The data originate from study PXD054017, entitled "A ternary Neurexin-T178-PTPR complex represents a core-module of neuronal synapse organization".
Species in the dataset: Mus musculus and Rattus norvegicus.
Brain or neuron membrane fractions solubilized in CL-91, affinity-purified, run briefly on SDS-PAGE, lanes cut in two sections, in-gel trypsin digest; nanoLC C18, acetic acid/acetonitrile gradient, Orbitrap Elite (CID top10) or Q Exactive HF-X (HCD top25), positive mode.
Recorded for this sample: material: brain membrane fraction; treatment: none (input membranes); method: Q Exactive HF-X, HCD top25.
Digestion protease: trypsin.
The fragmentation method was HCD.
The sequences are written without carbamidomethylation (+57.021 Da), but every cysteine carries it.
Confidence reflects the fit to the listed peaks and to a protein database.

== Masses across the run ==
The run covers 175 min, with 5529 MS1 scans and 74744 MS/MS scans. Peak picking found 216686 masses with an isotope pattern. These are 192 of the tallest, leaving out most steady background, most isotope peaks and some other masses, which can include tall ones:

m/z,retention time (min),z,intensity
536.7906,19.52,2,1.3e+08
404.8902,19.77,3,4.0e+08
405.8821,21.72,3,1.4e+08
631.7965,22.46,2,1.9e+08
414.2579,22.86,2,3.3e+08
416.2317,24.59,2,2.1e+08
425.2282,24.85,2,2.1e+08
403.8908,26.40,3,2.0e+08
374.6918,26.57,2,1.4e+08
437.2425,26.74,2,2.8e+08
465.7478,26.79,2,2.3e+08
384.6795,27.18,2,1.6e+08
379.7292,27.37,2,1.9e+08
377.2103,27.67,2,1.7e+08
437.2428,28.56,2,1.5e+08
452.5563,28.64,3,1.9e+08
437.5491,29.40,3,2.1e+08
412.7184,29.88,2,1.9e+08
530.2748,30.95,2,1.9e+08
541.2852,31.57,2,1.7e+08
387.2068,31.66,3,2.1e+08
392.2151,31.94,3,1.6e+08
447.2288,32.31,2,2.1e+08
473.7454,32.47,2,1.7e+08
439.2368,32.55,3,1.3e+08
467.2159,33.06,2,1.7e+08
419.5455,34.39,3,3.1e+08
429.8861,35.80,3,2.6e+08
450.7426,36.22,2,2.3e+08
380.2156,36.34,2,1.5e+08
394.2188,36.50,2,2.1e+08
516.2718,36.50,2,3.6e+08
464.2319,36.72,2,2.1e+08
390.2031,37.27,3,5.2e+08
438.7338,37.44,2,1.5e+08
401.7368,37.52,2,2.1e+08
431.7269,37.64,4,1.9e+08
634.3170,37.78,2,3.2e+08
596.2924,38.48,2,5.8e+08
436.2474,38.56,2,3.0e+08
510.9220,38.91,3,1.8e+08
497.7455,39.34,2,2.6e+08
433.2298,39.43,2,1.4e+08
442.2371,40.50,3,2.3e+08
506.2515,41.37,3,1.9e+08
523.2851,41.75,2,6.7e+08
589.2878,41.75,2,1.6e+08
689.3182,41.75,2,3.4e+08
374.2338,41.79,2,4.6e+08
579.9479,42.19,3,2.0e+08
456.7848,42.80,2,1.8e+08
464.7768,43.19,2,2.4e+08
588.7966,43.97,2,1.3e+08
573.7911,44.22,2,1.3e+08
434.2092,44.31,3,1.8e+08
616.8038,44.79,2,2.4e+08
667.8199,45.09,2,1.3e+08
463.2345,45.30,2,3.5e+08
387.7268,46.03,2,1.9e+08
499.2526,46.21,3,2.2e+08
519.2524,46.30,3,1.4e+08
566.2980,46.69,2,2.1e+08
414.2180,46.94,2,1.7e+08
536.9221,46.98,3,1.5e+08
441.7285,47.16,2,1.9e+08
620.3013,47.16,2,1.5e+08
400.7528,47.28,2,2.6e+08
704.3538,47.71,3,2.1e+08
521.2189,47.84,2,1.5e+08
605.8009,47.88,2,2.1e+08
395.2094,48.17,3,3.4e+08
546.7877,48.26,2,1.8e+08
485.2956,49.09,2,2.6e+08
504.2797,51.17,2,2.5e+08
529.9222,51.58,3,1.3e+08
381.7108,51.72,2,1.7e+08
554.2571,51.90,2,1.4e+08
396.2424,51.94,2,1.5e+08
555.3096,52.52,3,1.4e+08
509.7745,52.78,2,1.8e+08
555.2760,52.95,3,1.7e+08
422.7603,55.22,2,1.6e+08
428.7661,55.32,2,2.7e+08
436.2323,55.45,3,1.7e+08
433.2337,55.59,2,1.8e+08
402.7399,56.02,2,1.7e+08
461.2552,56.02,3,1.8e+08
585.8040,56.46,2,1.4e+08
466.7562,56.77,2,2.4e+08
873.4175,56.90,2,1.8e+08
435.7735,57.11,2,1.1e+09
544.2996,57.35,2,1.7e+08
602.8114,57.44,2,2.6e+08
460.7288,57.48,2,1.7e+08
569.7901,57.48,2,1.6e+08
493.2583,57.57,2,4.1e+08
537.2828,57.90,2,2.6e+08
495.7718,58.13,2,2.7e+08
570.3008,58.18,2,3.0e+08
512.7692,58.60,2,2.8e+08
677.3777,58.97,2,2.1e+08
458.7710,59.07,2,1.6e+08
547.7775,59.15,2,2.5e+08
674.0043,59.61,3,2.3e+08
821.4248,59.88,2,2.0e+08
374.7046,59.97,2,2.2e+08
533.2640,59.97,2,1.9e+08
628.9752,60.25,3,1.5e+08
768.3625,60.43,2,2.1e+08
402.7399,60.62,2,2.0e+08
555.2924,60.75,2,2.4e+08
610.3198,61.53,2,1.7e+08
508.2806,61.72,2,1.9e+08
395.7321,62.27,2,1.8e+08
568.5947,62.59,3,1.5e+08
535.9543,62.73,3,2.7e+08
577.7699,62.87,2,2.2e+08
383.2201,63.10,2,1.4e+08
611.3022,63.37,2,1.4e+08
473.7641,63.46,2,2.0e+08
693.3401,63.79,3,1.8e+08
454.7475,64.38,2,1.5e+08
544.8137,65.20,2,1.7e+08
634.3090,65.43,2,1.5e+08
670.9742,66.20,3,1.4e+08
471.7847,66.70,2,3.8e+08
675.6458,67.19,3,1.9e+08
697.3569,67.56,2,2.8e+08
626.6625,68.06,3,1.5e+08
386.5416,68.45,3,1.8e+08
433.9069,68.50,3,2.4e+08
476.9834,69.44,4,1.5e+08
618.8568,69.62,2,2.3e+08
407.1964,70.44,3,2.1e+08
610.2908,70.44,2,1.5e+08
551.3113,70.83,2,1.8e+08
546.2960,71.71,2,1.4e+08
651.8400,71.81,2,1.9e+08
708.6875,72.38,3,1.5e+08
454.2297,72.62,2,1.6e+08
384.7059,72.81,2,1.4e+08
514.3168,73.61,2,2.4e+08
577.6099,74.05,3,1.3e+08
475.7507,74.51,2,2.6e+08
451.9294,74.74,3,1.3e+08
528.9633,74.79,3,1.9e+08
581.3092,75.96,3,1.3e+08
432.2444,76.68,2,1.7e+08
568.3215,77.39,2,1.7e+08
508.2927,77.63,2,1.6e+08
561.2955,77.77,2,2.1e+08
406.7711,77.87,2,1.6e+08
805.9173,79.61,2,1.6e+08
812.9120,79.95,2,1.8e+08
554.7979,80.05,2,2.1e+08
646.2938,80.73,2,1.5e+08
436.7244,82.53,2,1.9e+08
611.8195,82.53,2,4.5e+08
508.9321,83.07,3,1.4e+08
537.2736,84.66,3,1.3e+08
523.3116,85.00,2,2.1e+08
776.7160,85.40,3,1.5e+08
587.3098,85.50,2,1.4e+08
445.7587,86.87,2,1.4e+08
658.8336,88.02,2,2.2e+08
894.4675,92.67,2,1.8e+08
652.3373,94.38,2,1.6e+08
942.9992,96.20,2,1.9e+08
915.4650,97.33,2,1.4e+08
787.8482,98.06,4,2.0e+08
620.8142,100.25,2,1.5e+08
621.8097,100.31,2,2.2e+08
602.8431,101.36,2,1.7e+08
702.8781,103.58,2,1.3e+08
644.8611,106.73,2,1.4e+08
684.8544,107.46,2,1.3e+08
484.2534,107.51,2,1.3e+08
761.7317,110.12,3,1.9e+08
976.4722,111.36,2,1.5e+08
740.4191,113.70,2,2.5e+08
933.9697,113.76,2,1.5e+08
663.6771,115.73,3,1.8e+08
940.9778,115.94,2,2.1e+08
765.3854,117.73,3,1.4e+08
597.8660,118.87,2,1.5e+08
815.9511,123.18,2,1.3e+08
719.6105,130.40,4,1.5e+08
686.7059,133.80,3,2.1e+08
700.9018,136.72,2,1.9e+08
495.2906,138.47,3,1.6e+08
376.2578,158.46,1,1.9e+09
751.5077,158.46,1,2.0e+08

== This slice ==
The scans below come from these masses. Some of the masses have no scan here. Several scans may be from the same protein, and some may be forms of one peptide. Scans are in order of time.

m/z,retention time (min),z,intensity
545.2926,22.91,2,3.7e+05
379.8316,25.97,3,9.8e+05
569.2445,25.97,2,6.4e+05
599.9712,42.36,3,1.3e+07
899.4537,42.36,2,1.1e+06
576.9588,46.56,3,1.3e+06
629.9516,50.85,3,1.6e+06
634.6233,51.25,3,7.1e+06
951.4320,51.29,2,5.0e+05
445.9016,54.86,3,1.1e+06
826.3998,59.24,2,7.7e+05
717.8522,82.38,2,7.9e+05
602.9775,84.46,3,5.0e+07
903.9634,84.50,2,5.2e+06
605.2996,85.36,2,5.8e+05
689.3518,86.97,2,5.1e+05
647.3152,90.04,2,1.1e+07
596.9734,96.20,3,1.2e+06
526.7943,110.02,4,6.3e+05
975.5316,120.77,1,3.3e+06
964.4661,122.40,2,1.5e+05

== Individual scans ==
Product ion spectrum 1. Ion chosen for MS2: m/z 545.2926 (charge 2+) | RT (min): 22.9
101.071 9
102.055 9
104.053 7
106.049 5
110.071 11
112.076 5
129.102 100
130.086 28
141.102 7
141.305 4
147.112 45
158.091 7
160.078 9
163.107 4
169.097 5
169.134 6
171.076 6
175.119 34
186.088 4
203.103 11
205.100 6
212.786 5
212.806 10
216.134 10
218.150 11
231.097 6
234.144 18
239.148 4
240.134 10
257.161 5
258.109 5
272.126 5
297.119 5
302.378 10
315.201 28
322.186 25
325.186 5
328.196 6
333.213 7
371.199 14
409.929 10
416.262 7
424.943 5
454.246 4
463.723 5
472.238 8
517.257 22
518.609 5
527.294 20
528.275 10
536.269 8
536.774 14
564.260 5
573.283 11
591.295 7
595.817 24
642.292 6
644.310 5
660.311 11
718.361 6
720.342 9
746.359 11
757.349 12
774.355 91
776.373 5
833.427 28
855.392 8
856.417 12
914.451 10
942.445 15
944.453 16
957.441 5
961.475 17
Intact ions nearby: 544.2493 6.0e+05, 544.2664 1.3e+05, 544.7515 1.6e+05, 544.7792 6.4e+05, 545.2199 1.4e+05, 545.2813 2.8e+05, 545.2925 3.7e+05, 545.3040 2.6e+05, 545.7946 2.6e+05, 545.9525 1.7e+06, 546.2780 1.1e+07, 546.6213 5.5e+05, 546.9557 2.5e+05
Assigned peaks:
147.112,y1
234.144,y2
333.213,y3
591.295,y5
720.342,y6
833.427,y7
961.475,y8
257.161,b2
856.417,b7
472.238,b8(2+)
129.102,y1-18
130.086,y1-17
216.134,y2-18
315.201,y3-18
573.283,y5-18
944.453,y8-17
239.148,b2-18
240.134,b2-17
463.723,b8-17(2+)
536.774,precursor-17(2+)
101.071,immonium Q
102.055,immonium E
Proposed sequence: KQLEEEVSK (high)
Source protein: RB1-inducible coiled-coil protein 1 (Rb1cc1, Q9ESK9)

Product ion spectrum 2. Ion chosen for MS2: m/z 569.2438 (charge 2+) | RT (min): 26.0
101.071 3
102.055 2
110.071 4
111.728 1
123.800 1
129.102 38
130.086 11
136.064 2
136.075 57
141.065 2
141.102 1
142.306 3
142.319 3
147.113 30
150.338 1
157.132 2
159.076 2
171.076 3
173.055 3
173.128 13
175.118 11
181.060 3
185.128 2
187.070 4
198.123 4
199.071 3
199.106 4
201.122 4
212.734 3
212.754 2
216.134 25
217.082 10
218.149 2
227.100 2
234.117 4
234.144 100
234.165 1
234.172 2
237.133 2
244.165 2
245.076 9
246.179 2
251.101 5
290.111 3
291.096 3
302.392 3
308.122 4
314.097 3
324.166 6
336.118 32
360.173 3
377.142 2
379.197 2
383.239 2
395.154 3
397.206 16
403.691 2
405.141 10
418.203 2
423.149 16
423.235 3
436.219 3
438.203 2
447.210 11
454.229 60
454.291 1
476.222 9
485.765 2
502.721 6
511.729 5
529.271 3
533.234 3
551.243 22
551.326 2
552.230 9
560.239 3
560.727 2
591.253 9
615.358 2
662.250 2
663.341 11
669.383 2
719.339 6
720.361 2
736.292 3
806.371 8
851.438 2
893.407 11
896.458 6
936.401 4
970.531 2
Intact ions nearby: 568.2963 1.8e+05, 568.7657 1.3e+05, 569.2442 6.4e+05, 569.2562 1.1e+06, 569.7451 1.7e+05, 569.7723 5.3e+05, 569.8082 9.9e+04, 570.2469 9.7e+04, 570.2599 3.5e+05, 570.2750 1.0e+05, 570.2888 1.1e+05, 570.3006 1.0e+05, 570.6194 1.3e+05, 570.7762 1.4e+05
Assigned peaks:
175.118,y1
476.222,y3
591.253,y4
719.339,y5
360.173,y5(2+)
806.371,y6
403.691,y6(2+)
893.407,y7
447.210,y7(2+)
511.729,y8(2+)
245.076,b2
662.250,b6
438.203,y7-18(2+)
502.721,y8-18(2+)
314.097,b3-18
217.082,a2
560.239,precursor-18(2+)
560.727,precursor-17(2+)
102.055,immonium E
Proposed sequence: DESSKDWDR (high)
Source protein: Liprin-alpha-3 (Ppfia3, P60469)

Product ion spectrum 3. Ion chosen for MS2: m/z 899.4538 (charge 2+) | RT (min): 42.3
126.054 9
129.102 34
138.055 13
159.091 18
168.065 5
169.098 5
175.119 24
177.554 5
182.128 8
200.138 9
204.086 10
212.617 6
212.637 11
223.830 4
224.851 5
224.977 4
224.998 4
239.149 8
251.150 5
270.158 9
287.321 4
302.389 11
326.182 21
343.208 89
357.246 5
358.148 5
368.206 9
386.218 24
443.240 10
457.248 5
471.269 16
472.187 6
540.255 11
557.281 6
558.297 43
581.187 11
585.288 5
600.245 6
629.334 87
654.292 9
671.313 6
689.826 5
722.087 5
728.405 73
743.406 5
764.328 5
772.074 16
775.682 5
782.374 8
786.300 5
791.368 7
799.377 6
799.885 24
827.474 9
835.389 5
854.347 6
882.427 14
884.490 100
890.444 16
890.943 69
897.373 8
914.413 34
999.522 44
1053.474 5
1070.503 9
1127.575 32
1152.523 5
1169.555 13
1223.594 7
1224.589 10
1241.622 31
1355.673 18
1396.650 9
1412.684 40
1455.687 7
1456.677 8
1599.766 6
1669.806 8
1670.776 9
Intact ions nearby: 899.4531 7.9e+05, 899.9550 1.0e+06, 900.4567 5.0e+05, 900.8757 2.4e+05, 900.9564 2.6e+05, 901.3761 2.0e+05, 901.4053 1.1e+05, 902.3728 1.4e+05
Assigned peaks:
175.119,y1
343.208,y3
471.269,y4
558.297,y5
629.334,y6
728.405,y7
827.474,y8
884.490,y9
999.522,y10
1127.575,y11
1241.622,y12
1355.673,y13
1412.684,y14
799.885,y15(2+)
1669.806,y16
200.138,b2
386.218,b3
443.240,b4
557.281,b5
671.313,b6
799.377,b7
914.413,b8
1070.503,b10
1169.555,b11
585.288,b11(2+)
1455.687,b14
326.182,y3-17
1224.589,y12-17
791.368,y15-17(2+)
182.128,b2-18
368.206,b3-18
540.255,b5-17
654.292,b6-17
897.373,b8-17
1053.474,b10-17
1152.523,b11-17
1223.594,b12-17
890.444,precursor-18(2+)
890.943,precursor-17(2+)
169.098,internal PA
358.148,internal WGN
472.187,internal WGNN
159.091,immonium W
1456.677,b14+i
Proposed sequence: KAWGNNQDGVVASQPAR (high)
Source protein: Synaptosomal-associated protein 25 (Snap25, P60879)

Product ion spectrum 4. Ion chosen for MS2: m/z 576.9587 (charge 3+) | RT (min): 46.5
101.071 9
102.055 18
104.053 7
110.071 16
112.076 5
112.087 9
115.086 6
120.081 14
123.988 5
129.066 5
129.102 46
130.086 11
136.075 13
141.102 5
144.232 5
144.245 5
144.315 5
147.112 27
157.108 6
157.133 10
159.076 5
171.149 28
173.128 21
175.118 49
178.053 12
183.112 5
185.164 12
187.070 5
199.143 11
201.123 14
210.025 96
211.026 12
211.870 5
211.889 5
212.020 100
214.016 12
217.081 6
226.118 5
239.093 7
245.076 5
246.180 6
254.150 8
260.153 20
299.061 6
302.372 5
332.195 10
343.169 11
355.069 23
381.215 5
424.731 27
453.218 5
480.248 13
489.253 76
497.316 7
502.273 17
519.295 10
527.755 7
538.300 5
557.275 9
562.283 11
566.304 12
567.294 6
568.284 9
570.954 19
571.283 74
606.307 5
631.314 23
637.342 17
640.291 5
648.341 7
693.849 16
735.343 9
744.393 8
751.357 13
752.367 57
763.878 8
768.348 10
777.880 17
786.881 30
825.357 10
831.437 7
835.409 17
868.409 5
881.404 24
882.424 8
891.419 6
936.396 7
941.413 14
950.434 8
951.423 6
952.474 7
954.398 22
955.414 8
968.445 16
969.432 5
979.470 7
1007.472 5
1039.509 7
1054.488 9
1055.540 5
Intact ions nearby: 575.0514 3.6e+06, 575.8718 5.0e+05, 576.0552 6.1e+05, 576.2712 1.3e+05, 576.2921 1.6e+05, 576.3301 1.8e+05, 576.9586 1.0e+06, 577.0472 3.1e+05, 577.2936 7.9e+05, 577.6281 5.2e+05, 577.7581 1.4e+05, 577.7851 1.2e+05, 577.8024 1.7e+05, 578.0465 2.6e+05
Assigned peaks:
175.118,y1
519.295,y4
260.153,y4(2+)
648.341,y5
381.215,y6(2+)
424.731,y7(2+)
489.253,y8(2+)
751.357,y13(2+)
786.881,y14(2+)
453.218,b4
566.304,b5
637.342,b6
752.367,b7
881.404,b8
968.445,b9
777.880,b14(2+)
157.108,y1-18
502.273,y4-17
631.314,y5-17
744.393,y6-17
831.437,y7-17
480.248,y8-18(2+)
693.849,y12-18(2+)
735.343,b7-17
950.434,b9-18
951.423,b9-17
640.291,b12-18(2+)
538.300,a5
570.954,precursor-18(3+)
571.283,precursor-17(3+)
159.076,internal AD-28
173.128,internal SL-28
183.112,internal SL-18
187.070,internal AD
201.123,internal SL
217.081,internal ES
245.076,internal DE
101.071,immonium Q
102.055,immonium E
112.087,immonium R-17
969.432,b9+i
Proposed sequence: RAD[Dehydrated]QLADESLESTRR (very low) / RADQLAD[Dehydrated]ESLESTRR (very low)
Source protein: Synaptosomal-associated protein 25 (Snap25, P60879), if the peptide is right

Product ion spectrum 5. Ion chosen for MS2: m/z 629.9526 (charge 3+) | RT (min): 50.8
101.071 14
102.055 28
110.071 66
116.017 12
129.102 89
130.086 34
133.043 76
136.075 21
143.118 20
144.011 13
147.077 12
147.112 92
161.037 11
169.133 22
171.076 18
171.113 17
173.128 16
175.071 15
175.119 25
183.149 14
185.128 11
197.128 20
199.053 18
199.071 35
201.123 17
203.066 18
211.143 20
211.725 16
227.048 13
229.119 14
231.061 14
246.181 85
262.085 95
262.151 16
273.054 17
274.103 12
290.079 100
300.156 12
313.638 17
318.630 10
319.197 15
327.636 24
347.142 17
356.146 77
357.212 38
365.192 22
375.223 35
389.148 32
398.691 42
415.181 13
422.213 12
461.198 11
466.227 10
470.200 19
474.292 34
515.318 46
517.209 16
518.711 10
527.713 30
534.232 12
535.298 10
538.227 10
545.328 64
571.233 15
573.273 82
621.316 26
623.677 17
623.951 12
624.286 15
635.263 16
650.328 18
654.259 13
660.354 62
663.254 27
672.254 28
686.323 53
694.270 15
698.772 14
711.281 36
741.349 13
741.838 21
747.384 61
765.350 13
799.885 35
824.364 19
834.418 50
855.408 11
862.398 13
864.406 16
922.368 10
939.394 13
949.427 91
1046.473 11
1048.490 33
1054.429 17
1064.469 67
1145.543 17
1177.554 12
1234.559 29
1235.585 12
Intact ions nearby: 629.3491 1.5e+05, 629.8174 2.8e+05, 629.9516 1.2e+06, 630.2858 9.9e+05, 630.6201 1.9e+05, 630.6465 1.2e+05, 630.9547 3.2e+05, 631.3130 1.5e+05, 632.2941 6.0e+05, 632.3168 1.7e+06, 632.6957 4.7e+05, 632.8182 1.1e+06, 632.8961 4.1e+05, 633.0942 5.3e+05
Assigned peaks:
147.112,y1
246.181,y2
375.223,y3
474.292,y4
545.328,y5
660.354,y6
747.384,y7
834.418,y8
1064.469,y10
1177.554,y11
686.323,y13(2+)
799.885,y15(2+)
864.406,y16(2+)
290.079,b2
389.148,b3
517.209,b4
654.259,b5
327.636,b5(2+)
711.281,b6
356.146,b6(2+)
824.364,b7
939.394,b8
470.200,b8(2+)
1054.429,b9
527.713,b9(2+)
571.233,b10(2+)
672.254,b12(2+)
129.102,y1-18
130.086,y1-17
357.212,y3-18
365.192,y7-18(2+)
466.227,y9-18(2+)
1046.473,y10-18
741.349,y14-18(2+)
741.838,y14-17(2+)
855.408,y16-18(2+)
318.630,b5-18(2+)
347.142,b6-18(2+)
922.368,b8-17
461.198,b8-18(2+)
518.711,b9-18(2+)
663.254,b12-18(2+)
698.772,b13-18(2+)
133.043,a1
262.085,a2
623.951,precursor-18(3+)
143.118,internal GI-28
147.077,internal SS-28
171.113,internal GI
175.071,internal SS
201.123,internal EV-28
203.066,internal DS
229.119,internal EV
231.061,internal DD
274.103,internal SDA
300.156,internal AVE
415.181,internal DAVE
422.213,internal VQHG
101.071,immonium Q
102.055,immonium E
110.071,immonium H
624.286,precursor-18(3+)+i
Proposed sequence: CEVQHGIDDSSDAVEVK (high)
Source protein: Brevican core protein (Bcan, Q61361)

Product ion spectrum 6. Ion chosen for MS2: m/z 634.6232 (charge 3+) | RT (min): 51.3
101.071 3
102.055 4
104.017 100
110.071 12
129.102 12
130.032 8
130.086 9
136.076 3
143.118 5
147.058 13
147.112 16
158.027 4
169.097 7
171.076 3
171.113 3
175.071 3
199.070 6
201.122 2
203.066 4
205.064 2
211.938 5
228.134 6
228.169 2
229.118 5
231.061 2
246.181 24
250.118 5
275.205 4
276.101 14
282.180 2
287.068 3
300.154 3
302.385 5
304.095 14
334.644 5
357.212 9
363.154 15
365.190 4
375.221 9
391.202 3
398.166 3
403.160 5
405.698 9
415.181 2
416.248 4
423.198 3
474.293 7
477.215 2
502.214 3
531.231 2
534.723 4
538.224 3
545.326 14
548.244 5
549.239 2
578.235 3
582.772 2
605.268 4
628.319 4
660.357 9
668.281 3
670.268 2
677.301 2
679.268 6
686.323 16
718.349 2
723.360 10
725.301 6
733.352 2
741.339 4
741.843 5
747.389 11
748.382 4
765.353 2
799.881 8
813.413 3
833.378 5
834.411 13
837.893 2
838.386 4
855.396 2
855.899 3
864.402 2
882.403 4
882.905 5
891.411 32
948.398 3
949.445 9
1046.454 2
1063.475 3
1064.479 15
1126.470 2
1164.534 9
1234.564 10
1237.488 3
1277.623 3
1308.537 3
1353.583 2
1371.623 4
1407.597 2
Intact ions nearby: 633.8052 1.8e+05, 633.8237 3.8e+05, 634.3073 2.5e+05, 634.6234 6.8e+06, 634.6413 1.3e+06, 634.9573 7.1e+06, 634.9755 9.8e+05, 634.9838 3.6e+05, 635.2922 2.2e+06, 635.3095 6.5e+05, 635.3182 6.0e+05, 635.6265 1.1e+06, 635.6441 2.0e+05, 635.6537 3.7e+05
Against scan 5, the neutral mass is about 14.01 Da heavier. Shared peaks include scan 5's y4, y5, y6, y7, y8, y10, y13(2+) and y15(2+). Moved by the same mass, divided by the ion's charge: that scan's b2 to 304.095, b3 to 403.160, b4 to 531.231, b5 to 668.281, b5(2+) to 334.644.
Assigned peaks:
147.112,y1
246.181,y2
375.221,y3
474.293,y4
545.326,y5
660.357,y6
747.389,y7
834.411,y8
949.445,y9
1064.479,y10
1234.564,y12
1371.623,y13
686.323,y13(2+)
799.881,y15(2+)
304.095,b2
403.160,b3
531.231,b4
668.281,b5
334.644,b5(2+)
725.301,b6
363.154,b6(2+)
838.386,b7
477.215,b8(2+)
534.723,b9(2+)
578.235,b10(2+)
679.268,b12(2+)
129.102,y1-18
130.086,y1-17
228.169,y2-18
357.212,y3-18
365.190,y7-18(2+)
1046.454,y10-18
677.301,y13-18(2+)
741.339,y14-18(2+)
741.843,y14-17(2+)
670.268,b12-18(2+)
276.101,a2
143.118,internal GI-28
171.113,internal GI
175.071,internal SS
201.122,internal ID-28
203.066,internal DS
228.134,internal VQ
229.118,internal ID
231.061,internal DD
300.154,internal AVE
415.181,internal DAVE
423.198,internal HGID
101.071,immonium Q
102.055,immonium E
110.071,immonium H
748.382,y7+i
Proposed sequence: CE[Methyl]VQHGIDDSSDAVEVK (fairly high)
Source protein: Brevican core protein (Bcan, Q61361)

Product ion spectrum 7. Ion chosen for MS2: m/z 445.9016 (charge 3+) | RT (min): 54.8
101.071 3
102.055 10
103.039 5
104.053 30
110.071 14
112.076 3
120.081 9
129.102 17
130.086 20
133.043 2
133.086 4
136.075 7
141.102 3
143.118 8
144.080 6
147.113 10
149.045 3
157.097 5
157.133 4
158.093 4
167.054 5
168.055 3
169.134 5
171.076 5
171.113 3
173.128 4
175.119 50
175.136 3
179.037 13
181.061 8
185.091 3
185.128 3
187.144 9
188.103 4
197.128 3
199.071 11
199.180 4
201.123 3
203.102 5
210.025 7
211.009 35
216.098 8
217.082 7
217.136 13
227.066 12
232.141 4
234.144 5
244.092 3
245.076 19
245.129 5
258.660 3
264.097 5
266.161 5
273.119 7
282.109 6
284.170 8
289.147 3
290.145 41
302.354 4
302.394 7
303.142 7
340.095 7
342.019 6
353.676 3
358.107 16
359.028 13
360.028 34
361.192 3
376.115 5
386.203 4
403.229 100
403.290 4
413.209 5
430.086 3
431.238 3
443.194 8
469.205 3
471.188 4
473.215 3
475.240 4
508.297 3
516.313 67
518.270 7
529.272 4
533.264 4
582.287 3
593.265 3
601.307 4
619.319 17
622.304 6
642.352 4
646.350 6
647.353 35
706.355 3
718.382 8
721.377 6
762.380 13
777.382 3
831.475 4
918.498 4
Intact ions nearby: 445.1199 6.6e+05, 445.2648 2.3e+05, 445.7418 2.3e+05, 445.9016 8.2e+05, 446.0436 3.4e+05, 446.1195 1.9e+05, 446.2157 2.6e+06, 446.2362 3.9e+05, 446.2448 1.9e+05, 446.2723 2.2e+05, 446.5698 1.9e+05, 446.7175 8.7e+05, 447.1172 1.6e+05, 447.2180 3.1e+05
Assigned peaks:
147.113,y1
284.170,y2
431.238,y3
518.270,y4
619.319,y5
718.382,y6
831.475,y7
918.498,y8
203.102,b2
129.102,y1-18
130.086,y1-17
266.161,y2-18
601.307,y5-18
185.091,b2-18
289.147,a3
110.071,immonium H
120.081,immonium F
Proposed sequence: TTNTSLVTSFHK (fairly high)
Source protein: RB1-inducible coiled-coil protein 1 (Rb1cc1, Q9ESK9)

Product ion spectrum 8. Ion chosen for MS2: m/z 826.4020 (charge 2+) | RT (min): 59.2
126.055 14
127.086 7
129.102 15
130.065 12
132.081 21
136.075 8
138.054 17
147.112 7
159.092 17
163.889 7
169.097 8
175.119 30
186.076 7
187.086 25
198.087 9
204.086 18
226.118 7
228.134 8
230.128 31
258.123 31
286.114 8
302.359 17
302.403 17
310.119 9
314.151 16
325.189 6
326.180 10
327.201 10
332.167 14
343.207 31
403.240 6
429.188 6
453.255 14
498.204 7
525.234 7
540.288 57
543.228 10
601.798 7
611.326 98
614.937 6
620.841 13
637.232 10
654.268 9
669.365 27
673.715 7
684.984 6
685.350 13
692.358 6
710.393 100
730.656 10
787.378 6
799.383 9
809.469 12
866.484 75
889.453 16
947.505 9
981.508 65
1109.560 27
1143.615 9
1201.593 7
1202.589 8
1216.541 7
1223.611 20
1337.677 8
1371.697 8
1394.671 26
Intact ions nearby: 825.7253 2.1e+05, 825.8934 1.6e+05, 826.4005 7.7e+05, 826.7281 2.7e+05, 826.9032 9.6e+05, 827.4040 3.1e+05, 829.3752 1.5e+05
Assigned peaks:
175.119,y1
343.207,y3
540.288,y5
611.326,y6
710.393,y7
809.469,y8
866.484,y9
981.508,y10
1109.560,y11
1223.611,y12
1394.671,y14
258.123,b2
429.188,b4
543.228,b5
326.180,y3-17
453.255,y4-18
654.268,b6-17
230.128,a2
169.097,internal PA
198.087,internal S[Dehydrated]Q
226.118,internal QP
286.114,internal GNN
327.201,internal GVVA
159.092,immonium W
Proposed sequence: AWGNNQDGVVAS[Dehydrated]QPAR (medium)
Source protein: Synaptosomal-associated protein 25 (Snap25, P60879), if the peptide is right

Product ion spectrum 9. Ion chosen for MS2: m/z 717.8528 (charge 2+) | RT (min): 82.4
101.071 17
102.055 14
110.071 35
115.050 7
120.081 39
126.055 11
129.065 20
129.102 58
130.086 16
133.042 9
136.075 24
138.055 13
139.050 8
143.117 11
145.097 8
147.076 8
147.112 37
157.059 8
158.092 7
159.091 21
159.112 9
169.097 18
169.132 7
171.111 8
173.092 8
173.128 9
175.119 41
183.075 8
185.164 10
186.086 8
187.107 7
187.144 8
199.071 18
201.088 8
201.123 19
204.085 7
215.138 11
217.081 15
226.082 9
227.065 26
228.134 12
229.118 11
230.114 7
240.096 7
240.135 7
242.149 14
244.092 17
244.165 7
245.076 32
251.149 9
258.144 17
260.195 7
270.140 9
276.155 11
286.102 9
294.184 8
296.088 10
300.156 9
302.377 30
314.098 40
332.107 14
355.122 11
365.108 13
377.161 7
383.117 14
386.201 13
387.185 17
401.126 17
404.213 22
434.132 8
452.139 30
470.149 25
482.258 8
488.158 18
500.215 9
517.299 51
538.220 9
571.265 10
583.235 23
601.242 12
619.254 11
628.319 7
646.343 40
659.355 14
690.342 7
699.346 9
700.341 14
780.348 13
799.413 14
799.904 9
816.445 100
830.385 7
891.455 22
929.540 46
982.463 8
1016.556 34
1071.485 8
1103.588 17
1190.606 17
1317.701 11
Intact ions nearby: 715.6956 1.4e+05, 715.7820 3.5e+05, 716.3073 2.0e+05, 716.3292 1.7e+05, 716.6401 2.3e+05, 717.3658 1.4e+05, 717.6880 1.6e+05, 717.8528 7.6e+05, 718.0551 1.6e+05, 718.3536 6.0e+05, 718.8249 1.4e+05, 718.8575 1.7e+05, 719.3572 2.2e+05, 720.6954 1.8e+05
Assigned peaks:
147.112,y1
276.155,y2
404.213,y3
517.299,y4
646.343,y5
816.445,y7
929.540,y8
1016.556,y9
1103.588,y10
1190.606,y11
245.076,b2
332.107,b3
619.254,b6
129.102,y1-18
130.086,y1-17
258.144,y2-18
386.201,y3-18
387.185,y3-17
628.319,y5-18
799.413,y7-17
227.065,b2-18
314.098,b3-18
401.126,b4-18
488.158,b5-18
601.242,b6-18
102.055,a1
217.081,a2
143.117,internal VA-28
171.111,internal VA
173.092,internal AE-28
173.128,internal SL-28
183.075,internal AE-18
201.088,internal AE
201.123,internal SL
242.149,internal LQ
300.156,internal VAE
101.071,immonium Q
Proposed sequence: EDSSSLVAELQEK (high)
Source protein: RB1-inducible coiled-coil protein 1 (Rb1cc1, Q9ESK9)

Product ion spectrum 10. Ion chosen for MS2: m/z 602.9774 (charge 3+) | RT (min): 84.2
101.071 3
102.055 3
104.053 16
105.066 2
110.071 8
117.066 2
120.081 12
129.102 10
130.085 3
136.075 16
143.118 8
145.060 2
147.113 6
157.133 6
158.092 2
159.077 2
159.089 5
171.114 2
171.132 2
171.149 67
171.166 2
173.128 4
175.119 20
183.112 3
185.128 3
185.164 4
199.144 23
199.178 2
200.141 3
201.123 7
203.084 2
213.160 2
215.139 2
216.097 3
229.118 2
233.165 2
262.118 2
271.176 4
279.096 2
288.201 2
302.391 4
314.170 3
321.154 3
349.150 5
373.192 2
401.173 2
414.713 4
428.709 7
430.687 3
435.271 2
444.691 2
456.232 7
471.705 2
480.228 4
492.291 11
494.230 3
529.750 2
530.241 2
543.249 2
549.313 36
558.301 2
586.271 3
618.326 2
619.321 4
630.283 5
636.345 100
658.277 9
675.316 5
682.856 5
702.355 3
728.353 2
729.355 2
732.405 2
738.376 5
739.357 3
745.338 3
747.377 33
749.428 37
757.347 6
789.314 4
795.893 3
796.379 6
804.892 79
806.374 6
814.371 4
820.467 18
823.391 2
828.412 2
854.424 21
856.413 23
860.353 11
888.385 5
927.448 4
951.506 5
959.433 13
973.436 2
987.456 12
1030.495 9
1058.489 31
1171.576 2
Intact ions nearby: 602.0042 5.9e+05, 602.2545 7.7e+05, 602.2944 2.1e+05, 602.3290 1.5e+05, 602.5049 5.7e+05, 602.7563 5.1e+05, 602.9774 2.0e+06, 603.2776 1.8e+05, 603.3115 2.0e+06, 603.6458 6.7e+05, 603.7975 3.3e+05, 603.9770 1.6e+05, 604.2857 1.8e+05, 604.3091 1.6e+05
Assigned peaks:
175.119,y1
288.201,y2
435.271,y3
492.291,y4
549.313,y5
636.345,y6
749.428,y7
820.467,y8
951.506,y9
682.856,y12(2+)
747.377,y13(2+)
804.892,y14(2+)
854.424,y15(2+)
199.144,b2
314.170,b3
728.353,b6
856.413,b7
428.709,b7(2+)
987.456,b8
494.230,b8(2+)
1058.489,b9
529.750,b9(2+)
1171.576,b10
158.092,y1-17
271.176,y2-17
619.321,y6-17
732.405,y7-17
738.376,y13-18(2+)
795.893,y14-18(2+)
796.379,y14-17(2+)
171.149,a2
828.412,a7
1030.495,a9
117.066,internal SG-28
145.060,internal SG
157.133,internal AI-28
173.128,internal IS-28
183.112,internal IS-18
185.128,internal AI
201.123,internal IS
203.084,internal MA
262.118,internal GGF
349.150,internal SGGF
401.173,internal DER
543.249,internal EREQ
101.071,immonium Q
102.055,immonium E
104.053,immonium M
120.081,immonium F
Proposed sequence: VVDEREQMAISGGFIR (high)
Source protein: Synaptosomal-associated protein 25 (Snap25, P60879)

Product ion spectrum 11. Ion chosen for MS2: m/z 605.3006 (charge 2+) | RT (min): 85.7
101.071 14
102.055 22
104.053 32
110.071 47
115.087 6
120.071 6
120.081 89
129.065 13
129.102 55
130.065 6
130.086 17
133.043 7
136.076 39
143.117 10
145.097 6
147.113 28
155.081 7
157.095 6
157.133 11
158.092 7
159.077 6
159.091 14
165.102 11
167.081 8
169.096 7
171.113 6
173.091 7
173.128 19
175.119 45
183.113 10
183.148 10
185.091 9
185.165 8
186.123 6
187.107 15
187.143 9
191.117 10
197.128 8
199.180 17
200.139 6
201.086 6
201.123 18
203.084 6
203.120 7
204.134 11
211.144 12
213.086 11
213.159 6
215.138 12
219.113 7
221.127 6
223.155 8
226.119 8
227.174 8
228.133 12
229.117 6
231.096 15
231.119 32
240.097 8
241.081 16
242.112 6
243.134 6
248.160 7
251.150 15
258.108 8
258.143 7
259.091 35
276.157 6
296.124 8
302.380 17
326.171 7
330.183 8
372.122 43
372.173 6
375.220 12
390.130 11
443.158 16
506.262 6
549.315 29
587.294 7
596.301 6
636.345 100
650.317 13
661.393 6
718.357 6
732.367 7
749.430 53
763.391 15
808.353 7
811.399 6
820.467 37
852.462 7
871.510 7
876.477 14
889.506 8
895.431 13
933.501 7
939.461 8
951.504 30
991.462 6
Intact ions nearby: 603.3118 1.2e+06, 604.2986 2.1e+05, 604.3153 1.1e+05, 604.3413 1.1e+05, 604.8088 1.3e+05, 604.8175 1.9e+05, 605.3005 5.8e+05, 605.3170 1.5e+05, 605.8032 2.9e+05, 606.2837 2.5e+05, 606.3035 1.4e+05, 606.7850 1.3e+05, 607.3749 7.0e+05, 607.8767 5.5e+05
Compared with scan 10, the neutral mass is about 597.32 Da lighter. The peaks in common include scan 10's y1, y5, y6, y7, y8 and y9. Shifted by that mass: that scan's b7 to 259.091 (b2 here), b8 to 390.130 (b3 here).
Assigned peaks:
175.119,y1
549.315,y5
636.345,y6
749.430,y7
375.220,y7(2+)
820.467,y8
951.504,y9
259.091,b2
390.130,b3
158.092,y1-17
933.501,y9-18
241.081,b2-18
372.122,b3-18
443.158,b4-18
102.055,a1
231.096,a2
596.301,precursor-18(2+)
173.128,internal IS-28
183.113,internal IS-18
201.123,internal IS
203.084,internal MA
258.143,internal ISG
104.053,immonium M
120.081,immonium F
Proposed sequence: EQ[Deamidated]MAISGGFIR (high)
Source protein: Synaptosomal-associated protein 25 (Snap25, P60879)

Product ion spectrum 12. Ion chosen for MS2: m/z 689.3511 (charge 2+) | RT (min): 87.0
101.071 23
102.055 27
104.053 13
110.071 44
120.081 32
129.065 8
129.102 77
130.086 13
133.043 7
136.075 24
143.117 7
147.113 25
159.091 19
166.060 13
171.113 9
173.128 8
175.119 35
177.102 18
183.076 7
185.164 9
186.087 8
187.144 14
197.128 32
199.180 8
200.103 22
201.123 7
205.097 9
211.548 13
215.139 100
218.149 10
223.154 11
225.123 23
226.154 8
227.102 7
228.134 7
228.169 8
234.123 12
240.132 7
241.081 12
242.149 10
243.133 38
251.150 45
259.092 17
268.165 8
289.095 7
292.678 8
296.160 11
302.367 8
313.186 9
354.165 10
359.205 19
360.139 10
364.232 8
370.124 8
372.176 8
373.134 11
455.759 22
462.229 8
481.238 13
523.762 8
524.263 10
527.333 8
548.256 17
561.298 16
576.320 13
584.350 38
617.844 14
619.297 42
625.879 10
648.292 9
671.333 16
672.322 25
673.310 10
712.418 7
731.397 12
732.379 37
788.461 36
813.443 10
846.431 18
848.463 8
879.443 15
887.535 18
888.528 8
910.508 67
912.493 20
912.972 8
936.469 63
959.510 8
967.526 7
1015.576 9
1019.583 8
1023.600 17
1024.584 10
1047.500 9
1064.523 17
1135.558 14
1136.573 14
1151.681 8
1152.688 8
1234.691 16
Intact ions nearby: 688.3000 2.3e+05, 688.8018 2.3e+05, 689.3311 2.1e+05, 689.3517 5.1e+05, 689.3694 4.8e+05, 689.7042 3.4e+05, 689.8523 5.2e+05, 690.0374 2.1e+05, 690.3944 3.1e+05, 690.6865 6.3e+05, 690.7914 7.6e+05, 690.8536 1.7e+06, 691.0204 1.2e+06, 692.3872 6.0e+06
Assigned peaks:
175.119,y1
548.256,y4
619.297,y5
732.379,y6
879.443,y7
936.469,y8
1064.523,y9
1135.558,y10
243.133,b2
1047.500,y9-17
524.263,y9-17(2+)
225.123,b2-18
296.160,b3-18
481.238,b5-18
102.055,a1
215.139,a2
313.186,internal LAQ
101.071,immonium Q
104.053,immonium M
120.081,immonium F
1136.573,y10+i
Proposed sequence: ELAQGFLANQMR (high)
Source protein: RB1-inducible coiled-coil protein 1 (Rb1cc1, Q9ESK9)

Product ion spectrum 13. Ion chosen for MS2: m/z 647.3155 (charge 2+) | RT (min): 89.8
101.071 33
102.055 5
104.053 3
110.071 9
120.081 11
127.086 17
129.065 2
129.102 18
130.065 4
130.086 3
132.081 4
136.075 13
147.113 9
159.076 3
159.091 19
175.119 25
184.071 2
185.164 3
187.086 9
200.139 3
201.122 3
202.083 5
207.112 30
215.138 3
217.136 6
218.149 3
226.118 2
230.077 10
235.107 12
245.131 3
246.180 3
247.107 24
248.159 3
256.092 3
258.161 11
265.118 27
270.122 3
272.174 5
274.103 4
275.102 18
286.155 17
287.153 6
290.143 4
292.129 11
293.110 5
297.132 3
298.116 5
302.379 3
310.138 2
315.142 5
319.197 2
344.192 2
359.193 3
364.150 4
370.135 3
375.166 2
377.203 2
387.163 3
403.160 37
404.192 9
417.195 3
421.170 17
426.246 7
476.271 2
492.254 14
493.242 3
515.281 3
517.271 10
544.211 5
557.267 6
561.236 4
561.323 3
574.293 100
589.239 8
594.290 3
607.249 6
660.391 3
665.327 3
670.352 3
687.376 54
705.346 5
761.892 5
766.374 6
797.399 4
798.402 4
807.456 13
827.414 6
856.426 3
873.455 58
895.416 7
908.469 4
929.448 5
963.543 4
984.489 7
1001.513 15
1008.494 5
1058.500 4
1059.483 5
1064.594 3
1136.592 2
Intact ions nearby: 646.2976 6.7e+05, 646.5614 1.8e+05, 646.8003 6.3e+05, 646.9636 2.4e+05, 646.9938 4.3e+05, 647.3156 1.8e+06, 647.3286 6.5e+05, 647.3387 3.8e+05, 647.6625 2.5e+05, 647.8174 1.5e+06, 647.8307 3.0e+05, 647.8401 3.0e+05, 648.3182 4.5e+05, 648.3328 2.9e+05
Assigned peaks:
175.119,y1
290.143,y2
404.192,y3
517.271,y4
574.293,y5
687.376,y6
344.192,y6(2+)
873.455,y7
1001.513,y8
293.110,b2
421.170,b3
607.249,b4
387.163,y3-17
557.267,y5-17
670.352,y6-17
856.426,y7-17
984.489,y8-17
492.254,y8-18(2+)
275.102,b2-18
403.160,b3-18
589.239,b4-18
102.055,a1
265.118,a2
202.083,internal ND-28
230.077,internal ND
287.153,internal QW-28
292.129,internal YQ
315.142,internal QW
101.071,immonium Q
136.075,immonium Y
159.091,immonium W
Proposed sequence: EYQWIGLNDR (high)
Source protein: Brevican core protein (Bcan, Q61361)
Probable co-eluting peptide: SFEMSSFVETK (2+), giving y1 147.113, b2 235.107, y2 248.159, b3 364.150, y3 377.203, y4 476.271, y7 797.399

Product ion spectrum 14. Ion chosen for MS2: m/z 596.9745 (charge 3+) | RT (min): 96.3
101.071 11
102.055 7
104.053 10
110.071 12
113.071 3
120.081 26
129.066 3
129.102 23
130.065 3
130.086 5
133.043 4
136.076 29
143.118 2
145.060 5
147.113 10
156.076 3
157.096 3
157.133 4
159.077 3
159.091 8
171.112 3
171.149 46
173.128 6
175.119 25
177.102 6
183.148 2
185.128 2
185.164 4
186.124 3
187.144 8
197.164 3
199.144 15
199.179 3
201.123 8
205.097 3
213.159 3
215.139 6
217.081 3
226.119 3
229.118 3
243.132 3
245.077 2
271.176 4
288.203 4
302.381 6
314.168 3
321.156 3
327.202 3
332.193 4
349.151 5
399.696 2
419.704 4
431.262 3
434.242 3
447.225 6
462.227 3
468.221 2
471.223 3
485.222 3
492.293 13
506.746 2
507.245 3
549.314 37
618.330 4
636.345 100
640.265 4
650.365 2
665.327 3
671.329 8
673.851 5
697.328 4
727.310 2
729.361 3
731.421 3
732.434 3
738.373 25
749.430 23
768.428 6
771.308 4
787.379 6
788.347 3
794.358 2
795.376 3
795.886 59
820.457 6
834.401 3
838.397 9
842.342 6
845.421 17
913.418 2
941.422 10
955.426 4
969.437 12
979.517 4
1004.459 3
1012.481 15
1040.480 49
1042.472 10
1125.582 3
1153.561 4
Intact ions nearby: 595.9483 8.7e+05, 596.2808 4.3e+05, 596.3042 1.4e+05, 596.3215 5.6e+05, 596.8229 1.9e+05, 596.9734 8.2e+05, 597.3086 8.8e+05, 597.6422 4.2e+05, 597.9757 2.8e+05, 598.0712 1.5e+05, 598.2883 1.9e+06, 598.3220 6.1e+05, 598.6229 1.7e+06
Against scan 10, this peptide measures about 18.01 Da lighter. Shared peaks include that scan's b3, y1, y2, y4, y5, y6, y7 and y8. Shifted by that mass, divided by the ion's charge: scan 10's b7 to 838.397, b7(2+) to 419.704, b8 to 969.437, b8(2+) to 485.222, b9 to 1040.480.
Assigned peaks:
175.119,y1
288.203,y2
492.293,y4
549.314,y5
636.345,y6
749.430,y7
820.457,y8
673.851,y12(2+)
738.373,y13(2+)
795.886,y14(2+)
845.421,y15(2+)
199.144,b2
314.168,b3
838.397,b7
419.704,b7(2+)
969.437,b8
485.222,b8(2+)
1040.480,b9
1153.561,b10
271.176,y2-17
618.330,y6-18
731.421,y7-18
729.361,y13-18(2+)
787.379,y14-17(2+)
171.149,a2
1012.481,a9
1125.582,a10
145.060,internal SG
157.133,internal AI-28
173.128,internal IS-28
177.102,internal GF-28
185.128,internal AI
201.123,internal IS
205.097,internal GF
217.081,internal DE-28
245.077,internal DE
349.151,internal SGGF
101.071,immonium Q
102.055,immonium E
104.053,immonium M
120.081,immonium F
732.434,y7-18+i
Proposed sequence: VVDERE[Dehydrated]QMAISGGFIR (medium) / VVDE[Dehydrated]REQMAISGGFIR (very low)
Source protein: Synaptosomal-associated protein 25 (Snap25, P60879)

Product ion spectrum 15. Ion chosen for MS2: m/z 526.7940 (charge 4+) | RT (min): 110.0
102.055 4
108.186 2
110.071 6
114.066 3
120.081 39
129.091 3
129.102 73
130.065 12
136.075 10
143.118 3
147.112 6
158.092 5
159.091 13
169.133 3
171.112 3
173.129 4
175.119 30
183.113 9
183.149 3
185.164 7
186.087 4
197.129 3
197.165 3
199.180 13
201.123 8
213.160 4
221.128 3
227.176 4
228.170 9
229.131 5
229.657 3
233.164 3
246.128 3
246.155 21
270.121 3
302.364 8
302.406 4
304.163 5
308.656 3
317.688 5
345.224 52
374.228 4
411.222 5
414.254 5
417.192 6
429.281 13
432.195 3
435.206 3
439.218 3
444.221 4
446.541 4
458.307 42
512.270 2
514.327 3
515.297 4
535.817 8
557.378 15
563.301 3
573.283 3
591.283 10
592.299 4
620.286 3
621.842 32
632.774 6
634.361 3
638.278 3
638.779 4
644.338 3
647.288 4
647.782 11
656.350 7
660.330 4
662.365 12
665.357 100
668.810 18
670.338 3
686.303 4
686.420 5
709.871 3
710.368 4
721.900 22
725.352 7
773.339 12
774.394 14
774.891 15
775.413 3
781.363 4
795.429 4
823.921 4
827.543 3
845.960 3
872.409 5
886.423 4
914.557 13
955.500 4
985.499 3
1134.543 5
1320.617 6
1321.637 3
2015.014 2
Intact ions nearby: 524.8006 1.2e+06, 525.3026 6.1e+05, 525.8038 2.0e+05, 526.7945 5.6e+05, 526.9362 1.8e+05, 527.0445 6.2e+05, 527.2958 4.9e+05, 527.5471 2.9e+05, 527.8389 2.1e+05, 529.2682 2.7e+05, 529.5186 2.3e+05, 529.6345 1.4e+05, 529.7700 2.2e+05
Assigned peaks:
175.119,y1
246.155,y2
345.224,y3
458.307,y4
229.657,y4(2+)
557.378,y5
686.420,y6
535.817,y9(2+)
621.842,y11(2+)
665.357,y12(2+)
721.900,y13(2+)
795.429,y14(2+)
845.960,y15(2+)
228.170,b2
414.254,b3
515.297,b4
662.365,b5
709.871,b12(2+)
774.394,b13(2+)
823.921,b14(2+)
158.092,y1-17
229.131,y2-17
656.350,y12-18(2+)
634.361,a5
143.118,internal VA-28
171.112,internal VA
173.129,internal LS-28
183.113,internal LS-18
185.164,internal VL-28
201.123,internal LS
213.160,internal VL
417.192,internal WTF-18
435.206,internal WTF
563.301,internal KWTF
102.055,immonium E
120.081,immonium F
159.091,immonium W
710.368,b12(2+)+i
774.891,b13(2+)+i
Proposed sequence: VKWTFLSGDREVEVLVAR (high)
Source protein: Brevican core protein (Bcan, Q61361)

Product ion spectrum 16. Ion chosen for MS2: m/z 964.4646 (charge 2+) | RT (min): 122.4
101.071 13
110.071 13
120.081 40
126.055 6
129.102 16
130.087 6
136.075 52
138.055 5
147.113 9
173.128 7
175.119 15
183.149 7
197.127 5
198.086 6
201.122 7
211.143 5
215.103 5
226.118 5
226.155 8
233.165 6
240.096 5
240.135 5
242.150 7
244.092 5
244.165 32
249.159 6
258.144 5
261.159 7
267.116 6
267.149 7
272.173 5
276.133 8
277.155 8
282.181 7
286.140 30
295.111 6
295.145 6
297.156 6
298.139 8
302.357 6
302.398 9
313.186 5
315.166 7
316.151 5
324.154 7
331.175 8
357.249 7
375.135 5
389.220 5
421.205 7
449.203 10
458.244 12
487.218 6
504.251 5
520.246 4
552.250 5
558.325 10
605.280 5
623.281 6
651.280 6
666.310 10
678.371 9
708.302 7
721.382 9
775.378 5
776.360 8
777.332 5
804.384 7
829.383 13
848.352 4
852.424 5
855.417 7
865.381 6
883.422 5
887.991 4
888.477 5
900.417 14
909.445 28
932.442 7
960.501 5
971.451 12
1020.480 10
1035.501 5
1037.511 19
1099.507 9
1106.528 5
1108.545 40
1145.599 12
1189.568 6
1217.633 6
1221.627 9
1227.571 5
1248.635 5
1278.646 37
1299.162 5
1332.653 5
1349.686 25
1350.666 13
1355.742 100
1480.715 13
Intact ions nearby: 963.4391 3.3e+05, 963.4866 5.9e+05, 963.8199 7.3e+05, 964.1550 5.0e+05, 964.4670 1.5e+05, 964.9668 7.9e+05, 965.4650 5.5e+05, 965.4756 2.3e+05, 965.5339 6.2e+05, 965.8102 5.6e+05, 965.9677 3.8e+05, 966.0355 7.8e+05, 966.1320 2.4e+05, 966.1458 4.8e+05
Assigned peaks: no ion series assigned
Proposed sequence: no reliable match

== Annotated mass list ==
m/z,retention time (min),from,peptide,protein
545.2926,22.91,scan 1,KQLEEEVSK,Rb1cc1
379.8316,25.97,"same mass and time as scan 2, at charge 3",DESSKDWDR,Ppfia3
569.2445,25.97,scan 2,DESSKDWDR,Ppfia3
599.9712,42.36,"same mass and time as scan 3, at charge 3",KAWGNNQDGVVASQPAR,Snap25
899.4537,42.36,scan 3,KAWGNNQDGVVASQPAR,Snap25
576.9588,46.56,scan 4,RAD[Dehydrated]QLADESLESTRR (only a guess),"Snap25, if the peptide is right"
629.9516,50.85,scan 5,CEVQHGIDDSSDAVEVK,Bcan
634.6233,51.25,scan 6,CE[Methyl]VQHGIDDSSDAVEVK,Bcan
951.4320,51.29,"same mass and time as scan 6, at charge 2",CE[Methyl]VQHGIDDSSDAVEVK,Bcan
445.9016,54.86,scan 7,TTNTSLVTSFHK,Rb1cc1
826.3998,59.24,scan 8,AWGNNQDGVVAS[Dehydrated]QPAR (uncertain),"Snap25, if the peptide is right"
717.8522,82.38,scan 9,EDSSSLVAELQEK,Rb1cc1
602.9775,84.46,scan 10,VVDEREQMAISGGFIR,Snap25
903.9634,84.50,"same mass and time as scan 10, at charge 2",VVDEREQMAISGGFIR,Snap25
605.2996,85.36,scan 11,EQ[Deamidated]MAISGGFIR,Snap25
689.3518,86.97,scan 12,ELAQGFLANQMR,Rb1cc1
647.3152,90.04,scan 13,EYQWIGLNDR,Bcan
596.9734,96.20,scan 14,VVDERE[Dehydrated]QMAISGGFIR (site uncertain),Snap25
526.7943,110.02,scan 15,VKWTFLSGDREVEVLVAR,Bcan
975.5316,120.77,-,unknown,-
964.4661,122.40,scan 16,unknown,-

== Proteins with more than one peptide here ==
- Scans 1, 7, 9 and 12: 4 peptides of RB1-inducible coiled-coil protein 1 (Rb1cc1, Q9ESK9). These scans cover residues 249-260, 387-398, 1278-1290 and 1379-1387 of its 1588 residues.
- Scans 3, 10, 11 and 14: 3 peptides of Synaptosomal-associated protein 25 (Snap25, P60879). These scans cover residues 103-135 of its 206 residues. Scans 4 and 8 may belong here too.
- Scans 5, 6, 13 and 15: 3 peptides of Brevican core protein (Bcan, Q61361). These scans cover residues 76-93, 136-152 and 717-726 of its 883 residues.